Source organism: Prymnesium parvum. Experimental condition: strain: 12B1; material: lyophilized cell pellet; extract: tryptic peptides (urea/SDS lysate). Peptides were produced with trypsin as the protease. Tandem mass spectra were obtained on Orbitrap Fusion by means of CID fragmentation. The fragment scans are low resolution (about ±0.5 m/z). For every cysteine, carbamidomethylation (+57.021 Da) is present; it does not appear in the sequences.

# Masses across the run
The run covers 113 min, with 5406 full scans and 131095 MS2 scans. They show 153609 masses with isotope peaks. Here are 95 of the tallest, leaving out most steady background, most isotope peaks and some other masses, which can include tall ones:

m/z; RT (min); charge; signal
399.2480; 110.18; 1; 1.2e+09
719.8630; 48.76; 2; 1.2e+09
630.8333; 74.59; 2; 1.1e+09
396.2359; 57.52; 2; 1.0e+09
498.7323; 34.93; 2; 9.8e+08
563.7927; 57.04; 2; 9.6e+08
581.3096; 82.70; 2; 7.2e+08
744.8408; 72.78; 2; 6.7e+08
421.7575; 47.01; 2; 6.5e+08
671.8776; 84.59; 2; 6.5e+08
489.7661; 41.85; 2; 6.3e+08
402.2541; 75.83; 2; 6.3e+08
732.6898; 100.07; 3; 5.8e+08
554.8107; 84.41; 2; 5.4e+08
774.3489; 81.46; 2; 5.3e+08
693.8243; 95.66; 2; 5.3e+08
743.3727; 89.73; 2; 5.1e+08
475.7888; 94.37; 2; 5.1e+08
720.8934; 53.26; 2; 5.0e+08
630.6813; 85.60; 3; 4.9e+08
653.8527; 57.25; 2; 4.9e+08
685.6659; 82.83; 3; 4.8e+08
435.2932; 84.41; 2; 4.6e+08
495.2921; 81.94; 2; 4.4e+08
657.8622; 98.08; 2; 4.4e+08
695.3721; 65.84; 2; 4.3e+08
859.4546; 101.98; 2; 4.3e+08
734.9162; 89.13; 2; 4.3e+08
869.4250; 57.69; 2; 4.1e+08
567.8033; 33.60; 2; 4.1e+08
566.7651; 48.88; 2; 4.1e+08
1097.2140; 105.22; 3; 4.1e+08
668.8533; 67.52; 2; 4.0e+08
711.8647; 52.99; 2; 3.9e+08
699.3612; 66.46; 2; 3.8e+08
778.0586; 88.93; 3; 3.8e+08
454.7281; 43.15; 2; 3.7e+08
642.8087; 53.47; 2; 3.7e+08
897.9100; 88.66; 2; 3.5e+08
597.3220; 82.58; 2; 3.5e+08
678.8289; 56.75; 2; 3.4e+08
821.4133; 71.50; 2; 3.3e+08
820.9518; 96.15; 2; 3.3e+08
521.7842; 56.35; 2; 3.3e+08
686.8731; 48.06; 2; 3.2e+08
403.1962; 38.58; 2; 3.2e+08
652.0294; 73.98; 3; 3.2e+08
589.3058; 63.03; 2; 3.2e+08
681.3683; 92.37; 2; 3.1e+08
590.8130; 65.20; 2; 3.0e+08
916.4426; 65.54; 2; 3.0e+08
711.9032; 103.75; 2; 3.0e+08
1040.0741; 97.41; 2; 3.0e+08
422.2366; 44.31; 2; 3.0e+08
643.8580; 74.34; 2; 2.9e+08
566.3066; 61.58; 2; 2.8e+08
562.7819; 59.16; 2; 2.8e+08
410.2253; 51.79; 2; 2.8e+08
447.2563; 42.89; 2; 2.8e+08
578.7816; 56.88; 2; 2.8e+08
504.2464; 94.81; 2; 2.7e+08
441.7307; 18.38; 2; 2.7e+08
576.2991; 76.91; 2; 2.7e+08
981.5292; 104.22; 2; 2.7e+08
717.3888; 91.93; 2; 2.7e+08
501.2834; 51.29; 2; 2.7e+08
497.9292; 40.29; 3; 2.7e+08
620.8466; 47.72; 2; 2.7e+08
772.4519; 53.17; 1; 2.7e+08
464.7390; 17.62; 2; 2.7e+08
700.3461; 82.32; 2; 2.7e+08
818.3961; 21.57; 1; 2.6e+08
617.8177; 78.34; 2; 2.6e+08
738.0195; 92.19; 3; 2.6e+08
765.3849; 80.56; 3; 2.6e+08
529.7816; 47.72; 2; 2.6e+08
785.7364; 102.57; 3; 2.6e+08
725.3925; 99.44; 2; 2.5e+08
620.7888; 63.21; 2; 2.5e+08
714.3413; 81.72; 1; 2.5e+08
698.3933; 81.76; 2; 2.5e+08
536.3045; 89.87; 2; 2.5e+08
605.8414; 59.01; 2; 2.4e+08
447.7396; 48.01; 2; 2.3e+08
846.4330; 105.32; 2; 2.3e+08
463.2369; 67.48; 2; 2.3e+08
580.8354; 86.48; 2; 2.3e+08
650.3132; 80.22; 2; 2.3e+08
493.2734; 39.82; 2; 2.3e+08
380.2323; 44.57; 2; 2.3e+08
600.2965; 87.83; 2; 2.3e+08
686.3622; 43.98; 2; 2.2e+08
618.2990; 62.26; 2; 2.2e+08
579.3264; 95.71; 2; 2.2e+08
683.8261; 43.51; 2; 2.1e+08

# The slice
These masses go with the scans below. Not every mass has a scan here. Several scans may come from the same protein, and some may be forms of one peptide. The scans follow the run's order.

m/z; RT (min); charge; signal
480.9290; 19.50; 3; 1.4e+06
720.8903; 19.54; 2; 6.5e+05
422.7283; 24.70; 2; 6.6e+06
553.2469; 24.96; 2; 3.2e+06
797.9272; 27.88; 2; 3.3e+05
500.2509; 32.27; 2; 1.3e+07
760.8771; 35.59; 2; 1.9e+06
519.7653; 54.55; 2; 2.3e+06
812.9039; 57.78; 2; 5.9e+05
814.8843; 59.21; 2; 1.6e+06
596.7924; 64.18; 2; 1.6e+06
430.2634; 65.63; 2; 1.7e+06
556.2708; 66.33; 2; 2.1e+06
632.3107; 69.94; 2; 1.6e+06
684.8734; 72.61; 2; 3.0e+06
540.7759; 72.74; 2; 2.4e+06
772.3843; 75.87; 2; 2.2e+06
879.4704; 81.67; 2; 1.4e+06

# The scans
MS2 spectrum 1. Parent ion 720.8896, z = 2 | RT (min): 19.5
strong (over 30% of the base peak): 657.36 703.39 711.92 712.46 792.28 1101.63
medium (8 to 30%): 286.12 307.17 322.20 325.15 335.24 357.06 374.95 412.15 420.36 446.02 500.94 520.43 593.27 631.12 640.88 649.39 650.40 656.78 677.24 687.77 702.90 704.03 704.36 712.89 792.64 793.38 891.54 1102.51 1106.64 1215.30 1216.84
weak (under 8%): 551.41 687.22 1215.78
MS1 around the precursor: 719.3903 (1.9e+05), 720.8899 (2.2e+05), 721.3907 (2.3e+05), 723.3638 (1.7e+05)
Matches:
1. KPNPLVGGGGGTASTK - high
From: Calmodulin (AB1Y20_003034, A0AB34JAQ5)
Interpreted peaks:
ion	m/z
y3 +STK	335.24
y10	792.28
y11 +V	891.54
y13 +PL	1101.63
y13++	551.41
y14 +N	1215.78
b6	649.39
b13	1106.64
b3-H2O	322.20
b4-NH3	420.36
prec-H2O++	711.92
b6 13C	650.40
y13 13C	1102.51

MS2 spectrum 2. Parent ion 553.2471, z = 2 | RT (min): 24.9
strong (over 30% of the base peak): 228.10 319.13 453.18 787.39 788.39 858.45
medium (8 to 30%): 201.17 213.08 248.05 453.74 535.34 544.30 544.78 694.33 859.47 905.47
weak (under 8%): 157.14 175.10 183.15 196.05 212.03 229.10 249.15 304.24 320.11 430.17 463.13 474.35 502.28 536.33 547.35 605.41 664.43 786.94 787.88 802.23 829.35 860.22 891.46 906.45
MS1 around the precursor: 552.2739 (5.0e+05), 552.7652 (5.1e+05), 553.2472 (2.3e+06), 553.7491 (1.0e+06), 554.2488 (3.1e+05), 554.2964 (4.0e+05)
Matches:
1. SCAPSEGIER - very high
From: Calmodulin (AB1Y20_003034, A0AB34JAQ5)
Interpreted peaks:
ion	m/z
y1 +R	175.10
y2 +E	304.24
y4 +GI	474.35
y7 +PSE	787.39
y8 +A	858.45
b2 +SC	248.05
b3 +A	319.13
b8	802.23
y1-H2O	157.14
prec-H2O++	544.30
y8 13C	859.47

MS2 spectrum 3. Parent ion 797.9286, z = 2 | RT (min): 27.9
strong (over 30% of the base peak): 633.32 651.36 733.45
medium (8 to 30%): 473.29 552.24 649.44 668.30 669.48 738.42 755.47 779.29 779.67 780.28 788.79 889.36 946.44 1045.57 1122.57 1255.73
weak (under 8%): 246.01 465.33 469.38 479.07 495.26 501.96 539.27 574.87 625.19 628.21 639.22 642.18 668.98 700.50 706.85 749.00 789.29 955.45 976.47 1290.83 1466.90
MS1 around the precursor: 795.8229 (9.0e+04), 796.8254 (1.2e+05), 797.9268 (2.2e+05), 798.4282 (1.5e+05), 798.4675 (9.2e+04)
Matches:
1. KPNPLVGGGGSASPASAK - high
From: Calmodulin (AB1Y20_003034, A0AB34JAQ5)
Interpreted peaks:
ion	m/z
y5	473.29
y11	889.36
y12 +G	946.44
y13 +V	1045.57
y15 +PL	1255.73
y17 +PN	1466.90
y17++	733.45
b6	649.44
b13	1122.57
b15 +PA	1290.83
y8-H2O	700.50
prec-H2O++	788.79

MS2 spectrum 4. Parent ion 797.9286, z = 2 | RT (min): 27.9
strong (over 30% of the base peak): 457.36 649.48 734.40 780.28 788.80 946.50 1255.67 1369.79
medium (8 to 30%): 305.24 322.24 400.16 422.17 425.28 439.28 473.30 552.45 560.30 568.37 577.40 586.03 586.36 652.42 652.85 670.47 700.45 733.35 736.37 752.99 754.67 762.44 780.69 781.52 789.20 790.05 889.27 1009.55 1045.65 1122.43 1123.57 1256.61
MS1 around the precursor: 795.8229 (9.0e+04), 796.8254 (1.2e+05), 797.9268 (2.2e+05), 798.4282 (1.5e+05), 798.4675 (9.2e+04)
Same precursor as scan 3 and at about the same time. Recurring here: scan 3's b6, y5, y12, y13 and y15.
Matches:
1. KPNPLVGGGGSASPASAK - very high
From: Calmodulin (AB1Y20_003034, A0AB34JAQ5)
Interpreted peaks:
ion	m/z
y3 +SAK	305.24
y5 +PA	473.30
y6 +S	560.30
y12	946.50
y13 +V	1045.65
y15 +PL	1255.67
y16 +N	1369.79
b6	649.48
b10++	439.28
y8-H2O	700.45
b3-H2O	322.24
prec-H2O++	788.80
y15 13C	1256.61

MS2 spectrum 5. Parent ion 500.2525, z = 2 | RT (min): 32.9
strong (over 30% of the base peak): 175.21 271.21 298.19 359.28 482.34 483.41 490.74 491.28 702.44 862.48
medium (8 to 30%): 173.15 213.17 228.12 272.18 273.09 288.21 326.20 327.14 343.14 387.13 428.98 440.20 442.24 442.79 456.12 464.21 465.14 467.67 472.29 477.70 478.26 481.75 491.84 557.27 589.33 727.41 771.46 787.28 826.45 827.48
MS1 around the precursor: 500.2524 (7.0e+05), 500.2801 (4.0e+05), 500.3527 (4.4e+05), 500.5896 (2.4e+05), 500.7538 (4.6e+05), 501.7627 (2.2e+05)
Matches:
1. HCITEALR - very high
From: Cytochrome P450 (AB1Y20_010366, A0AB34IS10)
Interpreted peaks:
ion	m/z
y1 +R	175.21
y2 +L	288.21
y3 +A	359.28
y5 +TE	589.33
y6 +I	702.44
y7 +C	862.48
b2 +HC	298.19
y2-NH3	271.21
prec-H2O++	491.28

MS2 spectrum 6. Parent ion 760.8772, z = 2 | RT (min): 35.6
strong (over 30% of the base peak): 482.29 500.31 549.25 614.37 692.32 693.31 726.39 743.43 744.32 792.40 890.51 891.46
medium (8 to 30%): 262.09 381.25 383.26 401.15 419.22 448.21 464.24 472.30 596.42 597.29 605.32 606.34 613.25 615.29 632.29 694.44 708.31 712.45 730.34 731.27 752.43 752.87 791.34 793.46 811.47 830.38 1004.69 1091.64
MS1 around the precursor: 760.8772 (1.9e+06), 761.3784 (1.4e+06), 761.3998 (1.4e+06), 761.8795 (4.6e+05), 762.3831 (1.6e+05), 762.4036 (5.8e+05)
Matches:
1. TGGSQSIVVSGESGAGK - high
From: Calmodulin (AB1Y20_003034, A0AB34JAQ5)
Interpreted peaks:
ion	m/z
y5	419.22
y7 +GE	605.32
y8 +S	692.32
y9 +V	791.34
y10 +V	890.51
b8	730.34
y5-H2O	401.15
b6-H2O	500.31
b7-H2O	613.25
b7-NH3	614.37
b8-H2O	712.45
b9-H2O	811.47
y7 13C	606.34
b7-NH3 13C	615.29

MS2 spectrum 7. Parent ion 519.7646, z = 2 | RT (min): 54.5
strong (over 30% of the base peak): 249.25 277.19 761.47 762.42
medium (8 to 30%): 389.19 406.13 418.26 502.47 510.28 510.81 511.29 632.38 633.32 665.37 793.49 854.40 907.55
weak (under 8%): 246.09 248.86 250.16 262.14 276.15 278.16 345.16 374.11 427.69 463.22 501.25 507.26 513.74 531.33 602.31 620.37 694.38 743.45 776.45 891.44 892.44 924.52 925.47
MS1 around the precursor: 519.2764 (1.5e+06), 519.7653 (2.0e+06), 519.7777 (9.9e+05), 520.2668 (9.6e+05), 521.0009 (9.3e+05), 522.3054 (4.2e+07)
Matches:
1. MNQYLLEK - very high
From: Calmodulin (AB1Y20_003034, A0AB34JAQ5)
Interpreted peaks:
ion	m/z
y2 +EK	276.15
y3 +L	389.19
y4 +L	502.47
y5 +Y	665.37
y6 +Q	793.49
y7 +N	907.55
b2 +MN	246.09
b3 +Q	374.11
b7	892.44
y6-NH3	776.45
b5-H2O	632.38
prec-H2O++	510.81

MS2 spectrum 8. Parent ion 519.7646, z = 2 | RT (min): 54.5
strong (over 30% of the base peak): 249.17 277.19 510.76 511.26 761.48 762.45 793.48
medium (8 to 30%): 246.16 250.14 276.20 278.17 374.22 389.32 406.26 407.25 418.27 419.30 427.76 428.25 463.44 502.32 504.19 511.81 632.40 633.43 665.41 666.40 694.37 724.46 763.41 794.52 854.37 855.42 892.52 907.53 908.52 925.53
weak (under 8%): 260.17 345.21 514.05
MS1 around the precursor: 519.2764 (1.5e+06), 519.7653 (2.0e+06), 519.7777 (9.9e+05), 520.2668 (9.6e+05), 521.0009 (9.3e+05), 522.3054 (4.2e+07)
The same precursor as scan 7 and at about the same time. Recurring here: that scan's b3, b7, y2, y3, y4, y5, y6 and y7.
Matches:
1. MNQYLLEK - very high
From: Calmodulin (AB1Y20_003034, A0AB34JAQ5)
Interpreted peaks:
ion	m/z
y2 +EK	276.20
y3 +L	389.32
y4 +L	502.32
y5 +Y	665.41
y6 +Q	793.48
y7 +N	907.53
b2 +MN	246.16
b3 +Q	374.22
b7	892.52
b5-H2O	632.40
prec-H2O++	511.26
y5 13C	666.40
y6 13C	794.52
y7 13C	908.52

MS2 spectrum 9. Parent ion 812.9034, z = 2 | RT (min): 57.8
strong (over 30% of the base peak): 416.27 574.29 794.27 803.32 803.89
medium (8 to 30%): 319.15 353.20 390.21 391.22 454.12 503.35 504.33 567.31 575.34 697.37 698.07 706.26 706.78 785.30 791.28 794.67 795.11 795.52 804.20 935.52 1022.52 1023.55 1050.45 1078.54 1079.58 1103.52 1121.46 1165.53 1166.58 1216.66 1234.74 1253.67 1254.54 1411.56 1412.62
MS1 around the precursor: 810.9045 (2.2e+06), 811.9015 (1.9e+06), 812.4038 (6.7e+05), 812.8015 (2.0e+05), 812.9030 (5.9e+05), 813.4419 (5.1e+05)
Matches:
1. VLSASSGSCTVALADGK as its M+2 isotope - high
From: Calmodulin (AB1Y20_003034, A0AB34JAQ5)
Interpreted peaks:
ion	m/z
y3 +DGK	319.15
y4 +A	390.21
y5 +L	503.35
y6 +A	574.29
y11	1078.54
y12 +S	1165.53
b4-H2O	353.20
prec-H2O++	803.32
prec-NH3++	803.89
y5 13C	504.33

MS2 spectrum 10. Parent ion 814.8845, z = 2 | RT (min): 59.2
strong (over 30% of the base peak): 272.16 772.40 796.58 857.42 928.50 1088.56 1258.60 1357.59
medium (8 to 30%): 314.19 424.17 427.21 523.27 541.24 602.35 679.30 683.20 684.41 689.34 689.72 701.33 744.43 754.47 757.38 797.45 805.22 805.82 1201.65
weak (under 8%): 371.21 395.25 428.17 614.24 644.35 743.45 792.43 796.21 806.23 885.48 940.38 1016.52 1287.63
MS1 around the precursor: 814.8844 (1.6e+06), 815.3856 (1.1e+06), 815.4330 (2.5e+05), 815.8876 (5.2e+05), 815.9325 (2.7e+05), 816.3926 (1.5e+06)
Matches:
1. GDVVGLCAPASNTDPR - very high
From: Cytochrome P450 (AB1Y20_010366, A0AB34IS10)
Interpreted peaks:
ion	m/z
y5	602.35
y6 +S	689.34
y8 +PA	857.42
y9 +A	928.50
y10 +C	1088.56
y11 +L	1201.65
y12 +G	1258.60
y13++ +V	679.30
b4	371.21
b6 +GL	541.24
b7 +C	701.33
b8 +A	772.40
b10 +PA	940.38
y7-NH3	743.45
b6-H2O	523.27
b7-H2O	683.20
b8-H2O	754.47
a8	744.43
y2 or b3	272.16
y13 or b14	1357.59
prec-H2O++	805.82

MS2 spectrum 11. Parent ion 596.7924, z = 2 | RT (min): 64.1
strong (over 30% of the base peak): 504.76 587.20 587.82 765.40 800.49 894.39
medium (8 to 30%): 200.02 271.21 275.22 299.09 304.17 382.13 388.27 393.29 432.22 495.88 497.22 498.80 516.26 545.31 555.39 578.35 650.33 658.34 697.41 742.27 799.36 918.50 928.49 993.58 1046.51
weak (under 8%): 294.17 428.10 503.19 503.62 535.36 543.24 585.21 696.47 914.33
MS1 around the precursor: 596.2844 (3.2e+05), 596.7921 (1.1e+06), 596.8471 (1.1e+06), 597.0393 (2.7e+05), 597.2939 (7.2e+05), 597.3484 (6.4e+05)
Matches:
1. AGAVEDDFLQK - very high
From: Cytochrome P450 (AB1Y20_010366, A0AB34IS10)
Interpreted peaks:
ion	m/z
y2 +QK	275.22
y3 +L	388.27
y4 +F	535.36
y5 +D	650.33
y6 +D	765.40
y7 +E	894.39
y8 +V	993.58
y8++	497.22
b3 +AGA	200.02
b4 +V	299.09
b5 +E	428.10
b6 +D	543.24
b7 +D	658.34
b9 +FL	918.50
b10 +Q	1046.51
a4	271.21
prec-H2O++	587.82

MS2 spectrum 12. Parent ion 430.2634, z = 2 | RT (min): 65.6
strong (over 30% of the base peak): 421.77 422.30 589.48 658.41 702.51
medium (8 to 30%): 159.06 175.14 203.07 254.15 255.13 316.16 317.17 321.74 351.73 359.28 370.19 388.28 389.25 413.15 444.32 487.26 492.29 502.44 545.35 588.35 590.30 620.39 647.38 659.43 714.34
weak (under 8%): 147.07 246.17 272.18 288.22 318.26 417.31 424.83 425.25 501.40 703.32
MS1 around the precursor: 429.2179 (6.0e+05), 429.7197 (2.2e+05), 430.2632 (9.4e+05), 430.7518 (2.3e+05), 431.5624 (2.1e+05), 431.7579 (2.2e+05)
Matches:
1. GTISLAGLK - very high
From: Calmodulin (AB1Y20_003034, A0AB34JAQ5)
Interpreted peaks:
ion	m/z
y1 +K	147.07
y3 +GL	317.17
y4 +A	388.28
y5 +L	501.40
y6 +S	588.35
b2 +GT	159.06
b3 +I	272.18
b4 +S	359.28
b3-H2O	254.15

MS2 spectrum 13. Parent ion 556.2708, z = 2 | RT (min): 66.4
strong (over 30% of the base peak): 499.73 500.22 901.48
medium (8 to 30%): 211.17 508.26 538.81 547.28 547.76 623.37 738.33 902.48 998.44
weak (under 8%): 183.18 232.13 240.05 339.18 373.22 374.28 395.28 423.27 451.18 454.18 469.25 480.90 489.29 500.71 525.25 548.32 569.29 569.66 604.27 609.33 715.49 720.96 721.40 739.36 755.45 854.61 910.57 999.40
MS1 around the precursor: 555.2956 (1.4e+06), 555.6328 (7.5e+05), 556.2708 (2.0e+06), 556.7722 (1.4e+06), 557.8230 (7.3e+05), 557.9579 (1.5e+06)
Matches:
1. IPYDDIYGR - very high
From: Calmodulin (AB1Y20_003034, A0AB34JAQ5)
Interpreted peaks:
ion	m/z
y2 +GR	232.13
y3 +Y	395.28
y4 +I	508.26
y5 +D	623.37
y6 +D	738.33
y7 +Y	901.48
y7++	451.18
y8 +P	998.44
y8++	499.73
b2 +IP	211.17
b3 +Y	374.28
b4 +D	489.29
b5 +D	604.27
y6-NH3	721.40
a2	183.18
prec-H2O++	547.28
y6 13C	739.36
y7 13C	902.48
y8 13C	999.40

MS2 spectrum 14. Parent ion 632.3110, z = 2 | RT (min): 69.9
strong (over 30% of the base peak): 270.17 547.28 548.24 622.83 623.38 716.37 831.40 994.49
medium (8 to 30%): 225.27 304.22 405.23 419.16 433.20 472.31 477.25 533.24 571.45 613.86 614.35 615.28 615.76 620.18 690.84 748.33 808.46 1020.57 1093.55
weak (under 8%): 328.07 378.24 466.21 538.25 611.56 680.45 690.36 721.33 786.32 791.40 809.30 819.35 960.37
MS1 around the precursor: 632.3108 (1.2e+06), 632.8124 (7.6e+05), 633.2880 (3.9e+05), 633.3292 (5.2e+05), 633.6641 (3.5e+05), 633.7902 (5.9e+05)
Matches:
1. GIVYDSPLDER - very high
From: Cytochrome P450 (AB1Y20_010366, A0AB34IS10)
Interpreted peaks:
ion	m/z
y2 +ER	304.22
y3 +D	419.16
y6 +SPL	716.37
y7 +D	831.40
y8 +Y	994.49
y9 +V	1093.55
y9++	547.28
b3 +GIV	270.17
b4 +Y	433.20
b9	960.37
y9-H2O++	538.25
a4	405.23
prec-H2O++	623.38

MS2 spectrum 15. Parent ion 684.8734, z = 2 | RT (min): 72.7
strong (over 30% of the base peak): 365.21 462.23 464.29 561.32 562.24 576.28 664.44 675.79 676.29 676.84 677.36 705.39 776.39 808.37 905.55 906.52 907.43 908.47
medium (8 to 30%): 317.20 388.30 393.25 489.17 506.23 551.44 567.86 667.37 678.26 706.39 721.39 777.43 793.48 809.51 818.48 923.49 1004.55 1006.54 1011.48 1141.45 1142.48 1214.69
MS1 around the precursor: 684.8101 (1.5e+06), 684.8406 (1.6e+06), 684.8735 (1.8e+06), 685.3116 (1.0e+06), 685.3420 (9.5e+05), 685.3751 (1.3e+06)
Matches:
1. GPPLVSLESTAAAR - very high
From: Cytochrome P450 (AB1Y20_010366, A0AB34IS10)
Interpreted peaks:
ion	m/z
y3 +AAR	317.20
y4 +A	388.30
y5 +T	489.17
y6 +S	576.28
y7 +E	705.39
y8 +L	818.48
y9 +S	905.55
y10 +V	1004.55
y12 +PL	1214.69
b4	365.21
b5 +V	464.29
b6 +S	551.44
b7 +L	664.44
b8 +E	793.48
prec-H2O++	675.79
y7 13C	706.39
y9 13C	906.52

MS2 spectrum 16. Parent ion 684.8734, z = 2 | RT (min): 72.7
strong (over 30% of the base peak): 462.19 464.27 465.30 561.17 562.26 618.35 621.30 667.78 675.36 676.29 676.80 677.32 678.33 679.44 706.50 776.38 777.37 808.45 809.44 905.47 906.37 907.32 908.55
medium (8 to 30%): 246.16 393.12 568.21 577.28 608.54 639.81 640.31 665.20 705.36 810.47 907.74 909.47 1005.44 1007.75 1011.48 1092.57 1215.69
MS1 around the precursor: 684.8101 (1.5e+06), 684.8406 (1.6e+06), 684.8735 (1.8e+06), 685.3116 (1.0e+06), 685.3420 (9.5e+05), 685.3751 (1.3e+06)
Same precursor as scan 15 and at about the same time. Recurring here: scan 15's b5, y7 and y9.
Matches:
1. GPPLVSLESTAAAR - low
From: Cytochrome P450 (AB1Y20_010366, A0AB34IS10), if the peptide is right
Interpreted peaks:
ion	m/z
y2 +AR	246.16
y7	705.36
y9 +SL	905.47
b5	464.27
prec-H2O++	676.29

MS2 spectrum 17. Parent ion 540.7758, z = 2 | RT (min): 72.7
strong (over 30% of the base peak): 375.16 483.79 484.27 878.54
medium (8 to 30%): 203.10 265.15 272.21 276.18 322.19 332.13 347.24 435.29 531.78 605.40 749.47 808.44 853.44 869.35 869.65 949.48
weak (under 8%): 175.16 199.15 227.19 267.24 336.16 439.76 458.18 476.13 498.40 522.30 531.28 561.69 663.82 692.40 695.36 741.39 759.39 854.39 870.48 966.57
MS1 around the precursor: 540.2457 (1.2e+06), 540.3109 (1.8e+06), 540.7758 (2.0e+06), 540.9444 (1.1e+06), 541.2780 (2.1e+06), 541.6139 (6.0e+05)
Matches:
1. MAEGSGLIFR - very high
From: Calmodulin (AB1Y20_003034, A0AB34JAQ5)
Interpreted peaks:
ion	m/z
y2 +FR	322.19
y3 +I	435.29
y5 +GL	605.40
y6 +S	692.40
y7 +G	749.47
y7++	375.16
y8 +E	878.54
y8++	439.76
y9 +A	949.48
b2 +MA	203.10
b3 +E	332.13
b5 +GS	476.13
b8 +GLI	759.39
y4-NH3	531.28
b5-H2O	458.18
b8-H2O	741.39
prec-H2O++	531.78

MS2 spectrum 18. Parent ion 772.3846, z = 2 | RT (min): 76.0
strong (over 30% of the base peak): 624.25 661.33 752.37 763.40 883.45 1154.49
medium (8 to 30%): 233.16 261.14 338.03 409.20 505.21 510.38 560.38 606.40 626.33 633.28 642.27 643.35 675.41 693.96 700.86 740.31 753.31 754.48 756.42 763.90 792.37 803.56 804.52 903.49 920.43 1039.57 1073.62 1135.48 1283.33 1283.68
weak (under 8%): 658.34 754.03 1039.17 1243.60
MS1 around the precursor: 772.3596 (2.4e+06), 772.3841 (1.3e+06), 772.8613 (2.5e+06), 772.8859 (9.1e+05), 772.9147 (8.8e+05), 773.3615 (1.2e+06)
Matches:
1. DANGLGIEVDTVQGR - high
From: Calmodulin (AB1Y20_003034, A0AB34JAQ5)
Interpreted peaks:
ion	m/z
y5	560.38
y6 +D	675.41
y8 +EV	903.49
y10 +GI	1073.62
y12 +GL	1243.60
y6-NH3	658.34
y7-H2O	756.42
b6-H2O	510.38
b8-H2O	752.37
prec-H2O++	763.40
b8-H2O 13C	753.31

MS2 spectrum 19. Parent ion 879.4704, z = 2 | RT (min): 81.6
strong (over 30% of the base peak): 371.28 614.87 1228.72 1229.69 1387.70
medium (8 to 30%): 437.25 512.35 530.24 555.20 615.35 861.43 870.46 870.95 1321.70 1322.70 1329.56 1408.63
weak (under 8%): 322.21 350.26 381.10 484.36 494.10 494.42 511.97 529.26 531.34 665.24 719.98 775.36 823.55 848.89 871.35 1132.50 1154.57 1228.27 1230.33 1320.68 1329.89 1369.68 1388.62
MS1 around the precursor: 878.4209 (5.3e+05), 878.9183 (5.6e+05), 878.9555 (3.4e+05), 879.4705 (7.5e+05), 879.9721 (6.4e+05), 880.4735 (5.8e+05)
Matches:
1. VESLTPPAYNTTIPVR - high
From: Calmodulin (AB1Y20_003034, A0AB34JAQ5)
Interpreted peaks:
ion	m/z
y3 +PVR	371.28
y4 +I	484.36
y11	1228.72
y11++	614.87
y12 +T	1329.56
b5	530.24
b13	1387.70
b5-H2O	512.35
b13-H2O	1369.68
prec-H2O++	870.46
b5 13C	531.34
y11 13C	1229.69
b13 13C	1388.62

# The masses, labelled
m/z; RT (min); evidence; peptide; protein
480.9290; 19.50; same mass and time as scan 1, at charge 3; KPNPLVGGGGGTASTK; Calmodulin (A0AB34JAQ5)
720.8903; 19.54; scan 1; KPNPLVGGGGGTASTK; Calmodulin (A0AB34JAQ5)
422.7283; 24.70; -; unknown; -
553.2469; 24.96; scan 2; SCAPSEGIER; Calmodulin (A0AB34JAQ5)
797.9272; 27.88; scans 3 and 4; KPNPLVGGGGSASPASAK; Calmodulin (A0AB34JAQ5)
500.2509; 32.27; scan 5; HCITEALR; Cytochrome P450 (A0AB34IS10)
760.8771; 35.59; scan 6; TGGSQSIVVSGESGAGK; Calmodulin (A0AB34JAQ5)
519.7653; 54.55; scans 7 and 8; MNQYLLEK; Calmodulin (A0AB34JAQ5)
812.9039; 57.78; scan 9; VLSASSGSCTVALADGK as its M+2 isotope; Calmodulin (A0AB34JAQ5)
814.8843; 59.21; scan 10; GDVVGLCAPASNTDPR; Cytochrome P450 (A0AB34IS10)
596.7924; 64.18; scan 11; AGAVEDDFLQK; Cytochrome P450 (A0AB34IS10)
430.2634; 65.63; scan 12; GTISLAGLK; Calmodulin (A0AB34JAQ5)
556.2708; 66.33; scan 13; IPYDDIYGR; Calmodulin (A0AB34JAQ5)
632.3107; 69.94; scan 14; GIVYDSPLDER; Cytochrome P450 (A0AB34IS10)
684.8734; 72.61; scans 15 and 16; GPPLVSLESTAAAR; Cytochrome P450 (A0AB34IS10)
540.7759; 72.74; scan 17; MAEGSGLIFR; Calmodulin (A0AB34JAQ5)
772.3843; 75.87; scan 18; DANGLGIEVDTVQGR; Calmodulin (A0AB34JAQ5)
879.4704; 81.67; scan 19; VESLTPPAYNTTIPVR; Calmodulin (A0AB34JAQ5)

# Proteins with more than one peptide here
- Scans 1, 2, 3, 4, 6, 7, 8, 9, 12, 13, 17, 18 and 19: 11 peptides of Calmodulin (AB1Y20_003034, A0AB34JAQ5). These scans cover residues 47-63, 163-179, 250-257, 701-709, 916-949, 991-1005, 1097-1112, 1523-1532, 1901-1910 and 1971-1979 of its 2026 residues.
- Scans 5, 10, 11, 14 and 15: 5 peptides of Cytochrome P450 (AB1Y20_010366, A0AB34IS10). These scans cover residues 59-72, 501-511, 631-641, 732-739 and 766-781 of its 1005 residues. Scan 16 may belong here too.